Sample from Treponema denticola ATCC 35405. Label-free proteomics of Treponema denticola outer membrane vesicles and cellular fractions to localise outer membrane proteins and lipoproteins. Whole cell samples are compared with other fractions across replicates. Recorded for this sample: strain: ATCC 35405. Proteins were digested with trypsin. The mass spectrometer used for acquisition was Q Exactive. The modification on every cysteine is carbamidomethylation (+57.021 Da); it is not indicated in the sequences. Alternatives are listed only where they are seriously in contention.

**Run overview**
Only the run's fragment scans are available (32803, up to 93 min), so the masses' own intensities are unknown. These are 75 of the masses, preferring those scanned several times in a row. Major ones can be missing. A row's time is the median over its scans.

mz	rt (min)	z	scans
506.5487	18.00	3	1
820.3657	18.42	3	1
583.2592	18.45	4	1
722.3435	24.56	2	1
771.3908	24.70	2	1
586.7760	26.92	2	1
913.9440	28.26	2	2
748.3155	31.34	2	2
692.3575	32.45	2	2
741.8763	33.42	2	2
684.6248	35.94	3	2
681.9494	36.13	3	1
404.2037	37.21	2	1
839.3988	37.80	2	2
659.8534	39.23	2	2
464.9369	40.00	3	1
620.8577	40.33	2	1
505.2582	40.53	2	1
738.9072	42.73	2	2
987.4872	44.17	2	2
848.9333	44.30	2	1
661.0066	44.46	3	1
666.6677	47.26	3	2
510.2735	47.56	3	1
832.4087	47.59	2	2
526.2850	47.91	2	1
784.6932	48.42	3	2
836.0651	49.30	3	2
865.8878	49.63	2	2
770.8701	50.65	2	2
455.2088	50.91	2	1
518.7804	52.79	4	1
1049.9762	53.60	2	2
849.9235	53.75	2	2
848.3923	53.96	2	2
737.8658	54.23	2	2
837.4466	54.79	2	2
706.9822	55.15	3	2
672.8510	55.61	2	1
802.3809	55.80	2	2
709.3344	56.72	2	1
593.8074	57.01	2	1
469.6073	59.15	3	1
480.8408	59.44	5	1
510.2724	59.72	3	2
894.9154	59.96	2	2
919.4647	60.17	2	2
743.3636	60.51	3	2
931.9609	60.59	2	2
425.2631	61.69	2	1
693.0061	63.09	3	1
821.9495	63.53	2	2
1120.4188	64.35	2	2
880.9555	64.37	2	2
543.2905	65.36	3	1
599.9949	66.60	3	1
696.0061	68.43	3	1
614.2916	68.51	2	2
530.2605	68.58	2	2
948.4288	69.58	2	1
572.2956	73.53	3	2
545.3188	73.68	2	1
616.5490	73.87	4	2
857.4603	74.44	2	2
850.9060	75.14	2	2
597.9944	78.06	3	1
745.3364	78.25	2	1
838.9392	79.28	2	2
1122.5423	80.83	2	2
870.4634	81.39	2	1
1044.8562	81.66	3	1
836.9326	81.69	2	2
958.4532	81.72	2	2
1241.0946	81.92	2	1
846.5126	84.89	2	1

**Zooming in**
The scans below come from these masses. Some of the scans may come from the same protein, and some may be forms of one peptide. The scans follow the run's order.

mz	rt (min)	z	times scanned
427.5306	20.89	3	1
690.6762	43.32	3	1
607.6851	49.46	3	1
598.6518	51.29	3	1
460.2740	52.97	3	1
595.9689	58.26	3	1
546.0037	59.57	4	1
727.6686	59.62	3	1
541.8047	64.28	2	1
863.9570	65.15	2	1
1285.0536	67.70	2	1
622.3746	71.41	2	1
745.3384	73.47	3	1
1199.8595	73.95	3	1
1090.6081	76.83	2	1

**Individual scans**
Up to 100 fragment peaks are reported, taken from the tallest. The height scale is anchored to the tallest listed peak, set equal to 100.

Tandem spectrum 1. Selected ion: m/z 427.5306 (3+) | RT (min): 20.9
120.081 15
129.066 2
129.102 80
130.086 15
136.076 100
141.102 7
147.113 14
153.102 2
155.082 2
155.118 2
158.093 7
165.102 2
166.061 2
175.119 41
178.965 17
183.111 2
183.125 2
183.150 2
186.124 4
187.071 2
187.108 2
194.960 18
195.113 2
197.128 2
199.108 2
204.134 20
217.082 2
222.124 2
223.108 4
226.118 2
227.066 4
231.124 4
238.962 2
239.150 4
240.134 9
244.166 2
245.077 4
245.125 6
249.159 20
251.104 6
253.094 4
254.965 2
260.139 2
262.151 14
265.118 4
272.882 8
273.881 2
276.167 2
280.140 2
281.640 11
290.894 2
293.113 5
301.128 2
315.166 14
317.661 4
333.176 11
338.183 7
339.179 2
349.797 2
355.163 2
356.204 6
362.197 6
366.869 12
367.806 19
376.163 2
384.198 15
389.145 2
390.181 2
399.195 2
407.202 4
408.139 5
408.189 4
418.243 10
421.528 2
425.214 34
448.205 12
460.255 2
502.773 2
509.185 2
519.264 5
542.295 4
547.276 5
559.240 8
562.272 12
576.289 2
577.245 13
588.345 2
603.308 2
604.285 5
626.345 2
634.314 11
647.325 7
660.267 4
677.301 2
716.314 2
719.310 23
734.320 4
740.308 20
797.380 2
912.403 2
What each peak is: 175.119 = y(1), 262.151 = y(2), 425.214 = y(3), 562.272 = y(4), 281.640 = y(4)++, 677.301 = y(5), 734.320 = y(6), 183.125 = b(1), 384.198 = b(4), 604.285 = b(6), 719.310 = b(7), 158.093 = y(1)-NH3, 245.125 = y(2)-NH3, 407.202 = y(3)-H2O, 408.189 = y(3)-NH3, 660.267 = y(5)-NH3, 716.314 = y(6)-H2O, 280.140 = b(3)-NH3, 356.204 = a(4), 576.289 = a(6), 421.528 = precursor-H2O+++, 136.076 = immonium Y
Peptide matches:
1. (+26)-RGGSYGDHYSR, 85%
Source protein: Conserved domain protein (TDE_0571, Q73Q72)

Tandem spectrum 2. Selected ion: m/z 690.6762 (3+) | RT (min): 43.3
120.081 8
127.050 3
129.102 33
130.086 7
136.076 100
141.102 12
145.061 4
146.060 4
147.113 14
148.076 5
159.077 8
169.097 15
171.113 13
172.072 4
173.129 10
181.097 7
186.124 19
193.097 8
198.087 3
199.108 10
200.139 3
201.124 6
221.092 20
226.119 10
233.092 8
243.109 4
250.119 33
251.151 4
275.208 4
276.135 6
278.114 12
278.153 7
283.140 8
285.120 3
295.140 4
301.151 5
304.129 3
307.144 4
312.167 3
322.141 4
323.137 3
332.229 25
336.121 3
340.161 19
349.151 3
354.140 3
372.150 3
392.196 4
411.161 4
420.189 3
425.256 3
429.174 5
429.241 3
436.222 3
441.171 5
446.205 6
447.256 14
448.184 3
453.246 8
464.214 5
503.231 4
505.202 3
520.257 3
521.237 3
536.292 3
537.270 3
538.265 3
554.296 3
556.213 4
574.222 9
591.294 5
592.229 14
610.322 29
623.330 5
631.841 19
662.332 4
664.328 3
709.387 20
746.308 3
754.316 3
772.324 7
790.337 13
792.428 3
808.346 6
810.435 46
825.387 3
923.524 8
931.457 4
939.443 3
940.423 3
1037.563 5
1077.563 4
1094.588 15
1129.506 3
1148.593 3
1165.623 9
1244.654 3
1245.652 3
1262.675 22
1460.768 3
What each peak is: 147.113 = y(1), 275.208 = y(2), 332.229 = y(3), 447.256 = y(4), 610.322 = y(5), 709.387 = y(6), 810.435 = y(7), 923.524 = y(8), 1037.563 = y(9), 1094.588 = y(10), 1165.623 = y(11), 1262.675 = y(12), 631.841 = y(12)++, 1460.768 = y(14), 221.092 = b(2), 322.141 = b(3), 808.346 = b(9), 129.102 = y(1)-H2O, 130.086 = y(1)-NH3, 429.241 = y(4)-H2O, 792.428 = y(7)-H2O, 1077.563 = y(10)-NH3, 1148.593 = y(11)-NH3, 1244.654 = y(12)-H2O, 1245.652 = y(12)-NH3, 623.330 = y(12)-NH3++, 304.129 = b(3)-H2O, 448.184 = b(5)-H2O, 505.202 = b(6)-H2O, 790.337 = b(9)-H2O, 193.097 = a(2), 127.050 = int. GS-H2O, 141.102 = int. PA-CO, 145.061 = int. GS, 159.077 = int. GT, 169.097 = int. PA, 171.113 = int. PT-CO, 172.072 = int. GN, 173.129 = int. TV-CO, 181.097 = int. PT-H2O, 186.124 = int. GK, 199.108 = int. PT, 201.124 = int. TV, 226.119 = int. PAG, 243.109 = int. AGN, 301.151 = int. DGK, 336.121 = int. YDG, 340.161 = int. PAGN, 453.246 = int. PAGNI, 464.214 = int. YDGK, 538.265 = int. PTPAGN, 554.296 = int. PAGNIT, 136.076 = immonium Y
Peptide matches:
1. YGTGSGSPTPAGNITVYDGKK, 99%
Source protein: Conserved domain protein (TDE_0571, Q73Q72)

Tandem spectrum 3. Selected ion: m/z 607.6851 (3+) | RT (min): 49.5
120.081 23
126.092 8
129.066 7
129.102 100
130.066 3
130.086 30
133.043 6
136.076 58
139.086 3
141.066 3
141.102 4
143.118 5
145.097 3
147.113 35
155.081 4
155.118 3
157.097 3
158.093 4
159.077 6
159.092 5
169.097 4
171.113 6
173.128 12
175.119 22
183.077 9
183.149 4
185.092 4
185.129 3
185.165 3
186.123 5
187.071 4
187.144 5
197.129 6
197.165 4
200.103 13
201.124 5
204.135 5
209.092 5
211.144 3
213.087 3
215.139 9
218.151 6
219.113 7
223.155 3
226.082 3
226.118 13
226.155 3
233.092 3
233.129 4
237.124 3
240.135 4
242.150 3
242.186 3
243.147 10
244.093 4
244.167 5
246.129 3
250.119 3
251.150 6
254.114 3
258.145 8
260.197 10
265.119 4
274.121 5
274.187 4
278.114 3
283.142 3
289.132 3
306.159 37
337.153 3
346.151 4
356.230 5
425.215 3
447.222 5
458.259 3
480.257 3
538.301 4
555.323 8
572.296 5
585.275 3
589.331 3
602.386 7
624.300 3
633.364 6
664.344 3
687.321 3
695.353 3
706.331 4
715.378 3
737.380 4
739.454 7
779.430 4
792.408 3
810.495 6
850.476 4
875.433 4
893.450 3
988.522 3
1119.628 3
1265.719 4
What each peak is: 147.113 = y(1), 260.197 = y(2), 187.144 = y(3)++, 602.386 = y(6), 1265.719 = y(13), 633.364 = y(13)++, 200.103 = b(2), 555.323 = b(5), 129.102 = y(1)-H2O, 130.086 = y(1)-NH3, 242.186 = y(2)-H2O, 183.077 = b(2)-NH3, 425.215 = b(4)-NH3, 538.301 = b(5)-NH3, 715.378 = b(15)-H2O++, 356.230 = int. NKL
Peptide matches:
1. AQNKLPSSALAHGATILK picked at isotope +1, 90%
Source protein: Conserved domain protein (TDE_0571, Q73Q72)

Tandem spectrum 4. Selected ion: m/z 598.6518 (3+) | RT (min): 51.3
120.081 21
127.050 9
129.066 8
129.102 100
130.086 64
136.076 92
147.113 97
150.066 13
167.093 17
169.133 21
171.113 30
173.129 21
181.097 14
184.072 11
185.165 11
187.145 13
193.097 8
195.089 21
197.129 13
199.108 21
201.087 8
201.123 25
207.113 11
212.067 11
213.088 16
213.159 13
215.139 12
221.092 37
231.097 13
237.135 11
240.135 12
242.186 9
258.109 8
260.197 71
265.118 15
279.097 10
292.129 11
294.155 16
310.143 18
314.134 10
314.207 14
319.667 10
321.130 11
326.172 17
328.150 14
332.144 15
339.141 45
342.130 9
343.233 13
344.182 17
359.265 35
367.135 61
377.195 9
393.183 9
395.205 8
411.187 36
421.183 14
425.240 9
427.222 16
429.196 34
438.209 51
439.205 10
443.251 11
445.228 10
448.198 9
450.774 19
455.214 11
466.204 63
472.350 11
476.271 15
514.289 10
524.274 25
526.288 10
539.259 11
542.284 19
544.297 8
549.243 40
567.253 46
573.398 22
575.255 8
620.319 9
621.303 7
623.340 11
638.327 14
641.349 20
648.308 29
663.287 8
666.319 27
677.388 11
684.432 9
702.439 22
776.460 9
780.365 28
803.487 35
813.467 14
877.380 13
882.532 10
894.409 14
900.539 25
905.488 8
What each peak is: 147.113 = y(1), 260.197 = y(2), 359.265 = y(3), 472.350 = y(4), 573.398 = y(5), 702.439 = y(6), 803.487 = y(7), 900.539 = y(8), 450.774 = y(8)++, 367.135 = b(4), 184.072 = b(4)++, 466.204 = b(5), 567.253 = b(6), 666.319 = b(7), 780.365 = b(8), 894.409 = b(9), 129.102 = y(1)-H2O, 130.086 = y(1)-NH3, 242.186 = y(2)-H2O, 684.432 = y(6)-H2O, 882.532 = y(8)-H2O, 212.067 = b(3)-H2O, 448.198 = b(5)-H2O, 549.243 = b(6)-H2O, 648.308 = b(7)-H2O, 877.380 = b(9)-NH3, 339.141 = a(4), 438.209 = a(5), 539.259 = a(6), 638.327 = a(7), 294.155 = int. GHV, 310.143 = int. PTE-H2O, 314.134 = int. TET-H2O, 314.207 = int. TIV, 326.172 = int. ETI-H2O, 328.150 = int. PTE, 332.144 = int. TET, 344.182 = int. ETI, 395.205 = int. GHVT, 429.196 = int. PTET, 443.251 = int. ETIV, 445.228 = int. TETI, 542.284 = int. PTETI, 641.349 = int. PTETIV
Peptide matches:
1. GDGHVTVNNPTETIVIK, 99%
Source protein: Conserved domain protein (TDE_0571, Q73Q72)

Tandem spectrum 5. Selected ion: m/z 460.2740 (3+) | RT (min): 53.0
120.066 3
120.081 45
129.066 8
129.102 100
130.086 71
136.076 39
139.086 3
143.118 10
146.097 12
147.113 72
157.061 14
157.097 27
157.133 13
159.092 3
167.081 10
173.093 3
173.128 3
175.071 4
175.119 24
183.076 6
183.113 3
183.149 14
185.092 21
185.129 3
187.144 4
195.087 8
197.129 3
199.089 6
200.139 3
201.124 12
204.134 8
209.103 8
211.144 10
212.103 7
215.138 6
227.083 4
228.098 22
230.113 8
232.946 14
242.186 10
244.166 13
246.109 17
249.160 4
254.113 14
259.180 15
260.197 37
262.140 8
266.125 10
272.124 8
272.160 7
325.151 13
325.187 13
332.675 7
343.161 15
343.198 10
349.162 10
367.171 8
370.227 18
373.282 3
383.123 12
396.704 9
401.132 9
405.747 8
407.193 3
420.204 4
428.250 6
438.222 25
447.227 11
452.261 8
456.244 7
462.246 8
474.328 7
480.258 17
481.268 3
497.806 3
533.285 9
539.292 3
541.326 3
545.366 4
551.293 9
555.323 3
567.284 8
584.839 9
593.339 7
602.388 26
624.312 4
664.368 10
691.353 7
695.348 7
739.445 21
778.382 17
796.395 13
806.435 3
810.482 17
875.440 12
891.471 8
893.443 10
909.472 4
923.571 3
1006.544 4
What each peak is: 147.113 = y(1), 260.197 = y(2), 373.282 = y(3), 187.144 = y(3)++, 474.328 = y(4), 545.366 = y(5), 602.388 = y(6), 739.445 = y(7), 370.227 = y(7)++, 810.482 = y(8), 405.747 = y(8)++, 923.571 = y(9), 497.806 = y(10)++, 541.326 = y(11)++, 584.839 = y(12)++, 211.144 = b(2), 456.244 = b(5), 1006.544 = b(11), 129.102 = y(1)-H2O, 130.086 = y(1)-NH3, 242.186 = y(2)-H2O, 183.149 = a(2), 428.250 = a(5), 212.103 = int. GAT-H2O, 228.098 = int. SSA-H2O, 230.113 = int. GAT, 246.109 = int. SSA, 254.113 = int. PSS-H2O, 266.125 = int. AHG, 272.124 = int. PSS, 272.160 = int. SAL, 343.161 = int. PSSA, 343.198 = int. SALA, 367.171 = int. HGAT
Peptide matches:
1. LPSSALAHGATILK, 99%
Source protein: Conserved domain protein (TDE_0571, Q73Q72)

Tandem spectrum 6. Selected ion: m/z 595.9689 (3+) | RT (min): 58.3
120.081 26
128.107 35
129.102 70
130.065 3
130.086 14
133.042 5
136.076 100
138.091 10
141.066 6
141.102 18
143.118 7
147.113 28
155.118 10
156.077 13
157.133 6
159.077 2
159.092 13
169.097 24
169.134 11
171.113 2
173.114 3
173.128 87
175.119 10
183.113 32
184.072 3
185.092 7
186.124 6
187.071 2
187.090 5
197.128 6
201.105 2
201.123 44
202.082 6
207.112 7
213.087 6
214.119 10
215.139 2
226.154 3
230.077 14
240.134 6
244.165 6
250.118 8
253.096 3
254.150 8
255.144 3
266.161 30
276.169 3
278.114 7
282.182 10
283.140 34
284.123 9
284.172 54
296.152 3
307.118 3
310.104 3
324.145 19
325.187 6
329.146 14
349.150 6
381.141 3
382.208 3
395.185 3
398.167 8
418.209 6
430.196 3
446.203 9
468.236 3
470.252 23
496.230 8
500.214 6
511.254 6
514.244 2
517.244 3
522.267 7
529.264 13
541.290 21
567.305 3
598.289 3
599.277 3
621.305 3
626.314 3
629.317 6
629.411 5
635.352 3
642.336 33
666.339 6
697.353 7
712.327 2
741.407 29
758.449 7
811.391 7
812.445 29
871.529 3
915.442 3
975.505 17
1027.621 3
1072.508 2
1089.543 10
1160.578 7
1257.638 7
What each peak is: 147.113 = y(1), 284.172 = y(2), 470.252 = y(3), 541.290 = y(4), 642.336 = y(5), 741.407 = y(6), 812.445 = y(7), 975.505 = y(8), 1089.543 = y(9), 1160.578 = y(10), 1257.638 = y(11), 629.317 = y(11)++, 201.123 = b(2), 529.264 = b(5), 626.314 = b(6), 697.353 = b(7), 811.391 = b(8), 129.102 = y(1)-H2O, 130.086 = y(1)-NH3, 266.161 = y(2)-H2O, 183.113 = b(2)-H2O, 282.182 = b(3)-H2O, 511.254 = b(5)-H2O, 173.128 = a(2), 141.102 = int. PA-CO, 143.118 = int. AV-CO, 169.097 = int. PA, 171.113 = int. AV, 185.092 = int. DP-CO, 186.124 = int. VN-CO, 202.082 = int. ND-CO, 213.087 = int. DP, 214.119 = int. VN, 230.077 = int. ND, 250.118 = int. NY-CO, 278.114 = int. NY, 283.140 = int. PAN, 284.123 = int. DPA, 296.152 = int. WH-CO, 324.145 = int. WH, 329.146 = int. VND, 349.150 = int. ANY, 395.185 = int. AWH, 398.167 = int. NDPA, 430.196 = int. TVND, 446.203 = int. PANY, 496.230 = int. TAWH, 517.244 = int. PANYA, 136.076 = immonium Y, 159.092 = immonium W
Peptide matches:
1. VTVNDPANYAVTAWHK, 99%
Source protein: Conserved domain protein (TDE_0571, Q73Q72)

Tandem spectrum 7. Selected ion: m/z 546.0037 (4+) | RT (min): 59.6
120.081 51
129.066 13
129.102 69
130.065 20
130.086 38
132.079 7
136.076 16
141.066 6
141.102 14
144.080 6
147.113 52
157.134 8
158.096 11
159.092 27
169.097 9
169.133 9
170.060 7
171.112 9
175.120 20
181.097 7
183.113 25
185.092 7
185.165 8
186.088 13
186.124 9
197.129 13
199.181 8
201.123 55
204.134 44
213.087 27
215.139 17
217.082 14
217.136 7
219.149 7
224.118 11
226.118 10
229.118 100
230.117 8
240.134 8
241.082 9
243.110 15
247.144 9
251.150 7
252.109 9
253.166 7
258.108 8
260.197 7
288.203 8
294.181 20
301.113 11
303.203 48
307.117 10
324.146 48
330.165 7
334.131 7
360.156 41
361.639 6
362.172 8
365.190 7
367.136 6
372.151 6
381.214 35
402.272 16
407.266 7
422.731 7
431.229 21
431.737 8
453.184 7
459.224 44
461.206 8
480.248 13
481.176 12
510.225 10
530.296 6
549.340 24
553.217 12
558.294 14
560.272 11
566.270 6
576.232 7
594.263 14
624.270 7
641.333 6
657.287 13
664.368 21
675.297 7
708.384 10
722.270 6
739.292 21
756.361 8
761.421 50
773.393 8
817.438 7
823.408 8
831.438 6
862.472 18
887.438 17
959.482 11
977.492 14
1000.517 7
What each peak is: 147.113 = y(1), 294.181 = y(2), 407.266 = y(3), 204.134 = y(3)++, 773.393 = y(6), 887.438 = y(7), 1000.517 = y(8), 324.146 = b(2), 510.225 = b(3), 624.270 = b(4), 739.292 = b(5), 129.102 = y(1)-H2O, 130.086 = y(1)-NH3, 756.361 = y(6)-NH3, 722.270 = b(5)-NH3, 361.639 = b(5)-NH3++, 186.088 = int. AGG, 243.110 = int. GGQ, 301.113 = int. NDA, 365.190 = int. NHI, 367.136 = int. DNH, 372.151 = int. GGQE, 481.176 = int. NDNH, 553.217 = int. HWND, 120.081 = immonium F, 159.092 = immonium W
Peptide matches:
1. WHWNDAGGQEINDNHIFK, 99%
Source protein: Conserved domain protein (TDE_0571, Q73Q72)

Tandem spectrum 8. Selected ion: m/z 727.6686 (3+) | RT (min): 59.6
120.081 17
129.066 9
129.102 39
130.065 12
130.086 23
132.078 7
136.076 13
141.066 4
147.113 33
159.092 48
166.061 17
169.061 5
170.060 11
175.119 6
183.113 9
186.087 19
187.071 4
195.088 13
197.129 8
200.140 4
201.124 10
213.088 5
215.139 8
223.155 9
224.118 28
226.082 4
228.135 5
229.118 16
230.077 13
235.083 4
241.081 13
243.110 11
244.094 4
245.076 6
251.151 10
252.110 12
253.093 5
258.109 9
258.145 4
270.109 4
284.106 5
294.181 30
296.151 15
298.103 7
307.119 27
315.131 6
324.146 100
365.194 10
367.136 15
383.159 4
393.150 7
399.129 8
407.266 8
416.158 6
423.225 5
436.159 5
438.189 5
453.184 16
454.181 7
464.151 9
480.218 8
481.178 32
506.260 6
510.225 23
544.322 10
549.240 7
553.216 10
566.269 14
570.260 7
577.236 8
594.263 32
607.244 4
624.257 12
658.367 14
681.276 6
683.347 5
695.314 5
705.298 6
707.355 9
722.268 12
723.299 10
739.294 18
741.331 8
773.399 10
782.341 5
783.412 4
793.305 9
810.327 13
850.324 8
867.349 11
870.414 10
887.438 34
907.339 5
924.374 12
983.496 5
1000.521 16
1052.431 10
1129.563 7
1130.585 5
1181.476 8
Same neutral mass as scan 7, at another charge and at about the same time. Shared peaks include that scan's b(3), b(5), y(1), y(2), y(3), y(6), y(7) and y(8).
What each peak is: 147.113 = y(1), 294.181 = y(2), 407.266 = y(3), 544.322 = y(4), 658.367 = y(5), 773.399 = y(6), 887.438 = y(7), 1000.521 = y(8), 1129.563 = y(9), 324.146 = b(2), 510.225 = b(3), 739.294 = b(5), 810.327 = b(6), 867.349 = b(7), 924.374 = b(8), 1052.431 = b(9), 1181.476 = b(10), 129.102 = y(1)-H2O, 130.086 = y(1)-NH3, 870.414 = y(7)-NH3, 983.496 = y(8)-NH3, 607.244 = b(4)-NH3, 722.268 = b(5)-NH3, 793.305 = b(6)-NH3, 850.324 = b(7)-NH3, 454.181 = b(8)-NH3++, 296.151 = a(2), 782.341 = a(6), 129.066 = int. AG, 186.087 = int. GQ, 187.071 = int. DA, 200.140 = int. IN-CO, 223.155 = int. HI-CO, 228.135 = int. IN, 230.077 = int. ND, 243.110 = int. GGQ, 244.094 = int. DAG, 251.151 = int. HI, 252.110 = int. NH, 258.109 = int. QE, 315.131 = int. GQE, 365.194 = int. NHI, 367.136 = int. DNH, 416.158 = int. WND, 438.189 = int. HWN, 480.218 = int. DNHI, 481.178 = int. NDNH, 553.216 = int. HWND, 120.081 = immonium F, 159.092 = immonium W
Peptide matches:
1. WHWNDAGGQEINDNHIFK, 99%
Source protein: Conserved domain protein (TDE_0571, Q73Q72)

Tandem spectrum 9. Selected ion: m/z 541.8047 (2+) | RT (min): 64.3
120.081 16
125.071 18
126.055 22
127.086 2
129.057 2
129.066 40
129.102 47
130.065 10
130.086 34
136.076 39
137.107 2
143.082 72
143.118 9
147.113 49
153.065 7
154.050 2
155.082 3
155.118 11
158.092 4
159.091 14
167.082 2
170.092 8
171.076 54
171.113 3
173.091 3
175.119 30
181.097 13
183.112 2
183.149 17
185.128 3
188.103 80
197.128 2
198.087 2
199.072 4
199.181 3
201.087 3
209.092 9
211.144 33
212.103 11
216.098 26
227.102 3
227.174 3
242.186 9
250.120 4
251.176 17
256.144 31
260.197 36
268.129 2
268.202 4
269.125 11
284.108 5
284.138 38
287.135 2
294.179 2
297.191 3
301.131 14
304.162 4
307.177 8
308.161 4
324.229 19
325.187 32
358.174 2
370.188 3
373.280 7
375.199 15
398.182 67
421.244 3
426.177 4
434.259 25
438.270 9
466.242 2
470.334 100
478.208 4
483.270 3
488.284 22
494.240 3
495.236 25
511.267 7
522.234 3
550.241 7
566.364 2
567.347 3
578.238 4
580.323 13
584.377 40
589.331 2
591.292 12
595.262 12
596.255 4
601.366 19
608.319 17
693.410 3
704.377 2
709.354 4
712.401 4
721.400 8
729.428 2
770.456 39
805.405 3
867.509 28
What each peak is: 147.113 = y(1), 260.197 = y(2), 373.280 = y(3), 470.334 = y(4), 584.377 = y(5), 770.456 = y(6), 867.509 = y(7), 434.259 = y(7)++, 216.098 = b(2), 129.102 = y(1)-H2O, 130.086 = y(1)-NH3, 242.186 = y(2)-H2O, 567.347 = y(5)-NH3, 198.087 = b(2)-H2O, 199.072 = b(2)-NH3, 595.262 = b(5)-H2O, 805.405 = b(7)-H2O, 188.103 = a(2), 324.229 = int. PLL, 325.187 = int. NPL, 398.182 = int. PWN, 438.270 = int. NPLL, 495.236 = int. PWNP, 511.267 = int. WNPL, 608.319 = int. PWNPL, 721.400 = int. PWNPLL, 159.091 = immonium W
Peptide matches:
1. NTPWNPLLK, 99%
Source protein: Conserved domain protein (TDE_0571, Q73Q72)

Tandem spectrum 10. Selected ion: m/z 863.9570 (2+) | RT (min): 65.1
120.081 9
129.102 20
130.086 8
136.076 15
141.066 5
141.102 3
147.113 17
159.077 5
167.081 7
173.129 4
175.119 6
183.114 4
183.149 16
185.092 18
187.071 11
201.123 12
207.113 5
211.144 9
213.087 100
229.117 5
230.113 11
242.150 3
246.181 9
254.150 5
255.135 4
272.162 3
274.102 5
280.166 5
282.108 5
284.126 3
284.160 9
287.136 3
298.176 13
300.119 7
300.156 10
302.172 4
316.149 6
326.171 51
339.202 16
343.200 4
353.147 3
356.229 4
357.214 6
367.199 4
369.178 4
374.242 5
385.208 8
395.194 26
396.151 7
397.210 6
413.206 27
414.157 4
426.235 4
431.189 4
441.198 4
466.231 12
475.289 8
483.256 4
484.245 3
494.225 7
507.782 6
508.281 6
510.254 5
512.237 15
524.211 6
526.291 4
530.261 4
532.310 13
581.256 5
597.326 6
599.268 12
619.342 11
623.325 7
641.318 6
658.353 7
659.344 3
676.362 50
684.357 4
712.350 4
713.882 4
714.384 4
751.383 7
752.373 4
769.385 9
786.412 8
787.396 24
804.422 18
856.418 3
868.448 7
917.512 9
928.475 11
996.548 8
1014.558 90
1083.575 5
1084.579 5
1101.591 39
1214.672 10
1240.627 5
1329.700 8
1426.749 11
What each peak is: 147.113 = y(1), 246.181 = y(2), 374.242 = y(3), 475.289 = y(4), 532.310 = y(5), 619.342 = y(6), 676.362 = y(7), 804.422 = y(8), 917.512 = y(9), 1014.558 = y(10), 507.782 = y(10)++, 1101.591 = y(11), 1214.672 = y(12), 1329.700 = y(13), 1426.749 = y(14), 713.882 = y(14)++, 187.071 = b(2), 300.156 = b(3), 397.210 = b(4), 512.237 = b(5), 712.350 = b(7), 129.102 = y(1)-H2O, 130.086 = y(1)-NH3, 356.229 = y(3)-H2O, 357.214 = y(3)-NH3, 658.353 = y(7)-H2O, 786.412 = y(8)-H2O, 787.396 = y(8)-NH3, 996.548 = y(10)-H2O, 1083.575 = y(11)-H2O, 494.225 = b(5)-H2O, 159.077 = a(2), 272.162 = a(3), 684.357 = a(7), 167.081 = int. SP-H2O, 173.129 = int. LS-CO, 183.114 = int. LS-H2O, 183.149 = int. LP-CO, 185.092 = int. SP, 201.123 = int. LS, 211.144 = int. LP, 213.087 = int. PD, 229.117 = int. DL, 230.113 = int. TQ, 242.150 = int. IQ, 280.166 = int. LSP-H2O, 287.136 = int. GTQ, 298.176 = int. LSP, 316.149 = int. DLS, 326.171 = int. DLP, 339.202 = int. PIQ, 413.206 = int. PDLS, 426.235 = int. SPIQ, 441.198 = int. DLPD, 483.256 = int. PIQGS, 510.254 = int. PDLSP, 508.281 = y(10)++ isotope, 714.384 = y(14)++ isotope, 1084.579 = y(11)-H2O isotope
Peptide matches:
1. ADLPDLSPIQGSGTQVK picked at isotope +1, 99%
Source protein: Conserved domain protein (TDE_0571, Q73Q72)

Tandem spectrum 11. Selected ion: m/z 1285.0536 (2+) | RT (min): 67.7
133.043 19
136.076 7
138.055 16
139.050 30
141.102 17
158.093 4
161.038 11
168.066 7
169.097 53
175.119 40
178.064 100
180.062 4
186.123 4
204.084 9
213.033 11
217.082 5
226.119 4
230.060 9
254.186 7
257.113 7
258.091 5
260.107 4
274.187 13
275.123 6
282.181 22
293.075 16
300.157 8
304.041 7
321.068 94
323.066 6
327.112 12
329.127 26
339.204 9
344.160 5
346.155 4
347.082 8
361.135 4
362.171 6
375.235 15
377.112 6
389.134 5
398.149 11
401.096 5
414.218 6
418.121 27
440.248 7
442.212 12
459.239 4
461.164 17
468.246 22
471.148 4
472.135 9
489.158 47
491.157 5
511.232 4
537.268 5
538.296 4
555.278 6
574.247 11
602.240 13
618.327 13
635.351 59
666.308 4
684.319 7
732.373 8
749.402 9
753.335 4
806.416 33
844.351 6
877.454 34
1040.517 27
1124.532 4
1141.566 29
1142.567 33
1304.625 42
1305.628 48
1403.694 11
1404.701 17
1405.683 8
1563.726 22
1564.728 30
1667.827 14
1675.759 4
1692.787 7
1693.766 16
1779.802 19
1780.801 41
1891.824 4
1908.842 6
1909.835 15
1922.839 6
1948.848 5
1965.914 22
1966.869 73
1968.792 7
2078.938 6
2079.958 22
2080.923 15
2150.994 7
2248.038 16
What each peak is: 175.119 = y(1), 274.187 = y(2), 375.235 = y(3), 538.296 = y(4), 635.351 = y(5), 806.416 = y(7), 877.454 = y(8), 1040.517 = y(9), 1141.566 = y(10), 1304.625 = y(11), 1403.694 = y(12), 1563.726 = y(13), 1779.802 = y(15), 1908.842 = y(16), 2078.938 = y(18), 321.068 = b(2), 418.121 = b(3), 489.158 = b(4), 602.240 = b(5), 158.093 = y(1)-NH3, 618.327 = y(5)-NH3, 732.373 = y(6)-NH3, 1124.532 = y(10)-NH3, 1891.824 = y(16)-NH3, 1948.848 = y(17)-NH3, 471.148 = b(4)-H2O, 133.043 = a(1), 293.075 = a(2), 461.164 = a(4), 574.247 = a(5), 282.181 = int. PAL, 300.157 = int. LGE, 329.127 = int. CPA, 339.204 = int. PALG, 344.160 = int. PYT-H2O, 362.171 = int. PYT, 377.112 = int. SEC, 442.212 = int. CPAL, 468.246 = int. PALGE, 555.278 = int. PALGES, 136.076 = immonium Y, 1142.567 = y(10) isotope, 1305.628 = y(11) isotope, 1404.701 = y(12) isotope, 1564.728 = y(13) isotope, 1780.801 = y(15) isotope, 1909.835 = y(16) isotope, 2079.958 = y(18) isotope
Peptide matches:
1. CCPALGESECVYTYAGNPYTVR picked at isotope +2, 99%
Source protein: Conserved domain protein (TDE_0571, Q73Q72)

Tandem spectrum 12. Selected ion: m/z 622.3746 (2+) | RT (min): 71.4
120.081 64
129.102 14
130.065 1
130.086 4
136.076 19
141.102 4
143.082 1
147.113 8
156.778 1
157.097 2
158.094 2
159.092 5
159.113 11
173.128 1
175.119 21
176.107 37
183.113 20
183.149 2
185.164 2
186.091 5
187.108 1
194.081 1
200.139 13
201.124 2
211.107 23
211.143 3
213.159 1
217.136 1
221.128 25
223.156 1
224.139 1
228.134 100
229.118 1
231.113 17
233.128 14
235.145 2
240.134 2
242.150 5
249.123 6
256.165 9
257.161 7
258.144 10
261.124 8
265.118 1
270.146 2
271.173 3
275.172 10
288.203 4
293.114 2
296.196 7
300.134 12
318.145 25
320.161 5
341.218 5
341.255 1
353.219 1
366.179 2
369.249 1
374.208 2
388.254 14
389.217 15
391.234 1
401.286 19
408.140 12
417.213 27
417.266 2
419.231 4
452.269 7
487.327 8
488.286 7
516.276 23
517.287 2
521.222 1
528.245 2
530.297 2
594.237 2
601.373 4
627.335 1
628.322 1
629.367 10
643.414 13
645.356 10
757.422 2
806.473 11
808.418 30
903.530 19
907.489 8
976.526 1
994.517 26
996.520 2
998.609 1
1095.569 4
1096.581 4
What each peak is: 147.113 = y(1), 275.172 = y(2), 388.254 = y(3), 487.327 = y(4), 643.414 = y(6), 806.473 = y(7), 903.530 = y(8), 452.269 = y(8)++, 228.134 = b(2), 341.218 = b(3), 757.422 = b(7), 129.102 = y(1)-H2O, 130.086 = y(1)-NH3, 257.161 = y(2)-H2O, 258.144 = y(2)-NH3, 211.107 = b(2)-NH3, 200.139 = a(2), 256.165 = int. GVV, 318.145 = int. PYG, 320.161 = int. YGV, 369.249 = int. GVVI, 374.208 = int. LPY, 417.213 = int. PYGV, 419.231 = int. YGVV, 629.367 = int. PYGVVI, 136.076 = immonium Y
Peptide matches:
1. LNLPYGVVIQK, 99%
Source protein: Conserved domain protein (TDE_0571, Q73Q72)

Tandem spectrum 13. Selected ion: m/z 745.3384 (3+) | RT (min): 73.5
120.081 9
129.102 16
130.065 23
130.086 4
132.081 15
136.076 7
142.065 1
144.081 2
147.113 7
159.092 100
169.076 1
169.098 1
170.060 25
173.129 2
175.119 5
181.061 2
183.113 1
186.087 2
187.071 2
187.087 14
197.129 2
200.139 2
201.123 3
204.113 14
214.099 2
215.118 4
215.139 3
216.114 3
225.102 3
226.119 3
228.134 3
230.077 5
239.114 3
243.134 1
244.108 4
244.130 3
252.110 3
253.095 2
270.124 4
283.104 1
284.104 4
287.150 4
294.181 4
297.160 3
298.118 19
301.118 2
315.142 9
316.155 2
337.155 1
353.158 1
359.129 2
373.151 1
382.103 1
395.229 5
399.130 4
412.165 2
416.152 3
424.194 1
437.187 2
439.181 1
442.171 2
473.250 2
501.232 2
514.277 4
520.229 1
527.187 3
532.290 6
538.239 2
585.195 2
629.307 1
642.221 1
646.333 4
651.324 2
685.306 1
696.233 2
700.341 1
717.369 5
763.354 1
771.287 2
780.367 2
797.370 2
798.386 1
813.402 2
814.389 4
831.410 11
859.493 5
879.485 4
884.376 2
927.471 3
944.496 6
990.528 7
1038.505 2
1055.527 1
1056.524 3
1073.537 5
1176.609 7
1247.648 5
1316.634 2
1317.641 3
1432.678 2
What each peak is: 147.113 = y(1), 294.181 = y(2), 395.229 = y(3), 532.290 = y(4), 646.333 = y(5), 717.369 = y(6), 831.410 = y(7), 944.496 = y(8), 1073.537 = y(9), 1316.634 = y(11), 315.142 = b(2), 129.102 = y(1)-H2O, 130.086 = y(1)-NH3, 514.277 = y(4)-H2O, 629.307 = y(5)-NH3, 700.341 = y(6)-NH3, 813.402 = y(7)-H2O, 814.389 = y(7)-NH3, 927.471 = y(8)-NH3, 1055.527 = y(9)-H2O, 298.118 = b(2)-NH3, 287.150 = a(2), 186.087 = int. NA, 187.071 = int. DA, 200.139 = int. IN-CO, 215.139 = int. EI-CO, 216.114 = int. GW-CO, 228.134 = int. IN, 230.077 = int. ND, 239.114 = int. HT, 243.134 = int. EI, 244.108 = int. GW, 252.110 = int. NH, 353.158 = int. NHT, 373.151 = int. GWE, 424.194 = int. ANHT, 437.187 = int. NANH, 120.081 = immonium F, 159.092 = immonium W, 1056.524 = y(9)-H2O isotope, 1317.641 = y(11) isotope
Peptide matches:
1. WQWNDADGWEINANHTFK picked at isotope +2, 98%
Source protein: Conserved domain protein (TDE_0571, Q73Q72)

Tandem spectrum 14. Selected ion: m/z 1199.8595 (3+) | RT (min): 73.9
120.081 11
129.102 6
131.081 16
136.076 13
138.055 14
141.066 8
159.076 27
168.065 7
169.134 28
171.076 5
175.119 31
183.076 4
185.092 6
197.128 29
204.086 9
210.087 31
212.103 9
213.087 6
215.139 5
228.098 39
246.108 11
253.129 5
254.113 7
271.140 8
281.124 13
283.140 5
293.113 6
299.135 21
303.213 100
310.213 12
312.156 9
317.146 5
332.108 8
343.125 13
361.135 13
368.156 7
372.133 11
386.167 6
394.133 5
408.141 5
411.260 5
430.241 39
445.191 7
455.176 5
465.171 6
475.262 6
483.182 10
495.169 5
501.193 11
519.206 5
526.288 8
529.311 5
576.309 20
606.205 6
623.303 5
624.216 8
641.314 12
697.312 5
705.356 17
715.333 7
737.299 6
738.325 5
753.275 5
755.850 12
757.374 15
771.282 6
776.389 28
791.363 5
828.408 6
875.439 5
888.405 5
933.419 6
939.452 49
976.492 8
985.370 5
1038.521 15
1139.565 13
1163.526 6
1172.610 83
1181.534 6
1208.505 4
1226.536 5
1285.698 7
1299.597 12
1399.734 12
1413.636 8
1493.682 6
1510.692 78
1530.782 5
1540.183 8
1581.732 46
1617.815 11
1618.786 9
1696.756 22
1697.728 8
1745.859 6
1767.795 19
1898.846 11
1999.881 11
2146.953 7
What each peak is: 175.119 = y(1), 303.213 = y(2), 475.262 = y(4), 576.309 = y(5), 705.356 = y(6), 776.389 = y(7), 939.452 = y(8), 1038.521 = y(9), 1139.565 = y(10), 1299.597 = y(11), 1413.636 = y(12), 1510.692 = y(13), 755.850 = y(13)++, 1581.732 = y(14), 791.363 = y(14)++, 1696.756 = y(15), 1767.795 = y(16), 1898.846 = y(17), 1999.881 = y(18), 2146.953 = y(19), 1540.183 = y(27)++, 159.076 = b(2), 246.108 = b(3), 317.146 = b(4), 519.206 = b(6), 828.408 = b(9), 141.066 = b(2)-H2O, 228.098 = b(3)-H2O, 299.135 = b(4)-H2O, 386.167 = b(5)-H2O, 501.193 = b(6)-H2O, 697.312 = b(8)-H2O, 131.081 = a(2), 169.134 = int. PV-CO, 185.092 = int. DP-CO, 197.128 = int. PV, 212.103 = int. PN, 213.087 = int. DP, 215.139 = int. LT, 283.140 = int. APN, 293.113 = int. YE, 310.213 = int. PVL, 312.156 = int. DPV, 332.108 = int. TDD, 361.135 = int. SASD, 372.133 = int. PNC, 408.141 = int. DYE, 411.260 = int. PVLT, 445.191 = int. LTDD, 495.169 = int. TDDY, 526.288 = int. PVLTD, 641.314 = int. PVLTDD, 120.081 = immonium F, 136.076 = immonium Y
Peptide matches:
1. GTSASDPVLTDDYEFTMADAPNCTVYAETGDKR, 99%
Source protein: Conserved domain protein (TDE_0571, Q73Q72)

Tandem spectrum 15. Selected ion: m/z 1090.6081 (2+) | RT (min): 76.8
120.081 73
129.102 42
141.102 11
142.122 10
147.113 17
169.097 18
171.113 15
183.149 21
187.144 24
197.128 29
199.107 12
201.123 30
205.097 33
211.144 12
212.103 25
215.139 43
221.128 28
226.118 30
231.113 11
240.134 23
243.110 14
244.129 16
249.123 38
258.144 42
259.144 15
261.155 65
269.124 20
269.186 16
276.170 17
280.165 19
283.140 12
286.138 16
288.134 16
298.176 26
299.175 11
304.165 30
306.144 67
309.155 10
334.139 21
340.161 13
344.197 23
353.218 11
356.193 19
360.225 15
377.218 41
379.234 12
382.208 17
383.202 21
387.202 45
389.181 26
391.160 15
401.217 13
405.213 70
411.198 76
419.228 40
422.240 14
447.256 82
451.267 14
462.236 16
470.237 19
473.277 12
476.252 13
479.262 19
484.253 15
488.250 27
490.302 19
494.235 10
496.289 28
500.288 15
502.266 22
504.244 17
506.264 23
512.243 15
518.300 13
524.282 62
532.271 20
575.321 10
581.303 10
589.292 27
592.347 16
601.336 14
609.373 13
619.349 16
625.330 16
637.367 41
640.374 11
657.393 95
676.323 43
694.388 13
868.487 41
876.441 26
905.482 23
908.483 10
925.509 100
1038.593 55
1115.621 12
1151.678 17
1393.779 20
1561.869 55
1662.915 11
What each peak is: 147.113 = y(1), 261.155 = y(2), 360.225 = y(3), 447.256 = y(4), 657.393 = y(6), 868.487 = y(8), 925.509 = y(9), 1038.593 = y(10), 1151.678 = y(11), 640.374 = y(13)++, 1393.779 = y(15), 1561.869 = y(17), 1662.915 = y(18), 215.139 = b(2), 419.228 = b(4), 518.300 = b(5), 619.349 = b(6), 129.102 = y(1)-H2O, 244.129 = y(2)-NH3, 908.483 = y(9)-NH3, 197.128 = b(2)-H2O, 344.197 = b(3)-H2O, 401.217 = b(4)-H2O, 500.288 = b(5)-H2O, 601.336 = b(6)-H2O, 187.144 = a(2), 490.302 = a(5), 226.118 = int. PAG, 240.134 = int. GVT-H2O, 243.110 = int. AGGG, 258.144 = int. GVT, 269.124 = int. GPN, 280.165 = int. VTP-H2O, 283.140 = int. PAGG, 288.134 = int. TFG-H2O, 298.176 = int. VTP, 304.165 = int. FGV, 306.144 = int. TFG, 309.155 = int. PNP, 340.161 = int. PAGGG, 382.208 = int. LGPN, 405.213 = int. TFGV, 411.198 = int. PAGGGA, 422.240 = int. PNPI, 120.081 = immonium F
Peptide matches:
1. ITFGVTPAGGGAILGPNPISVNK, 99%
Source protein: Conserved domain protein (TDE_0571, Q73Q72)

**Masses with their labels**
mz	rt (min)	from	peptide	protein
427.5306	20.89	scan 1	(+26)-RGGSYGDHYSR	Conserved domain protein (Q73Q72)
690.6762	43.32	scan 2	YGTGSGSPTPAGNITVYDGKK	Conserved domain protein (Q73Q72)
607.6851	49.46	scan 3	AQNKLPSSALAHGATILK picked at isotope +1	Conserved domain protein (Q73Q72)
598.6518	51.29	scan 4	GDGHVTVNNPTETIVIK	Conserved domain protein (Q73Q72)
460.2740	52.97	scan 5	LPSSALAHGATILK	Conserved domain protein (Q73Q72)
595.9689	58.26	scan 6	VTVNDPANYAVTAWHK	Conserved domain protein (Q73Q72)
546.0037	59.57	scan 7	WHWNDAGGQEINDNHIFK	Conserved domain protein (Q73Q72)
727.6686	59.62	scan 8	WHWNDAGGQEINDNHIFK	Conserved domain protein (Q73Q72)
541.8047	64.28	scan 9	NTPWNPLLK	Conserved domain protein (Q73Q72)
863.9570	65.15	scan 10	ADLPDLSPIQGSGTQVK picked at isotope +1	Conserved domain protein (Q73Q72)
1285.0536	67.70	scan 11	CCPALGESECVYTYAGNPYTVR picked at isotope +2	Conserved domain protein (Q73Q72)
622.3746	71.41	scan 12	LNLPYGVVIQK	Conserved domain protein (Q73Q72)
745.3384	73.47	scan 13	WQWNDADGWEINANHTFK picked at isotope +2	Conserved domain protein (Q73Q72)
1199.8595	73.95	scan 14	GTSASDPVLTDDYEFTMADAPNCTVYAETGDKR	Conserved domain protein (Q73Q72)
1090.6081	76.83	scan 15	ITFGVTPAGGGAILGPNPISVNK	Conserved domain protein (Q73Q72)

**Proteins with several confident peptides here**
- Scans 1, 2, 3, 4, 5, 6, 7, 8, 9, 10, 11, 12, 13, 14 and 15: 14 peptides of Conserved domain protein (TDE_0571, Q73Q72). These scans cover residues 121-169, 221-237, 253-301, 308-328, 340-368, 420-455, 588-609 and 724-734 of its 760 residues.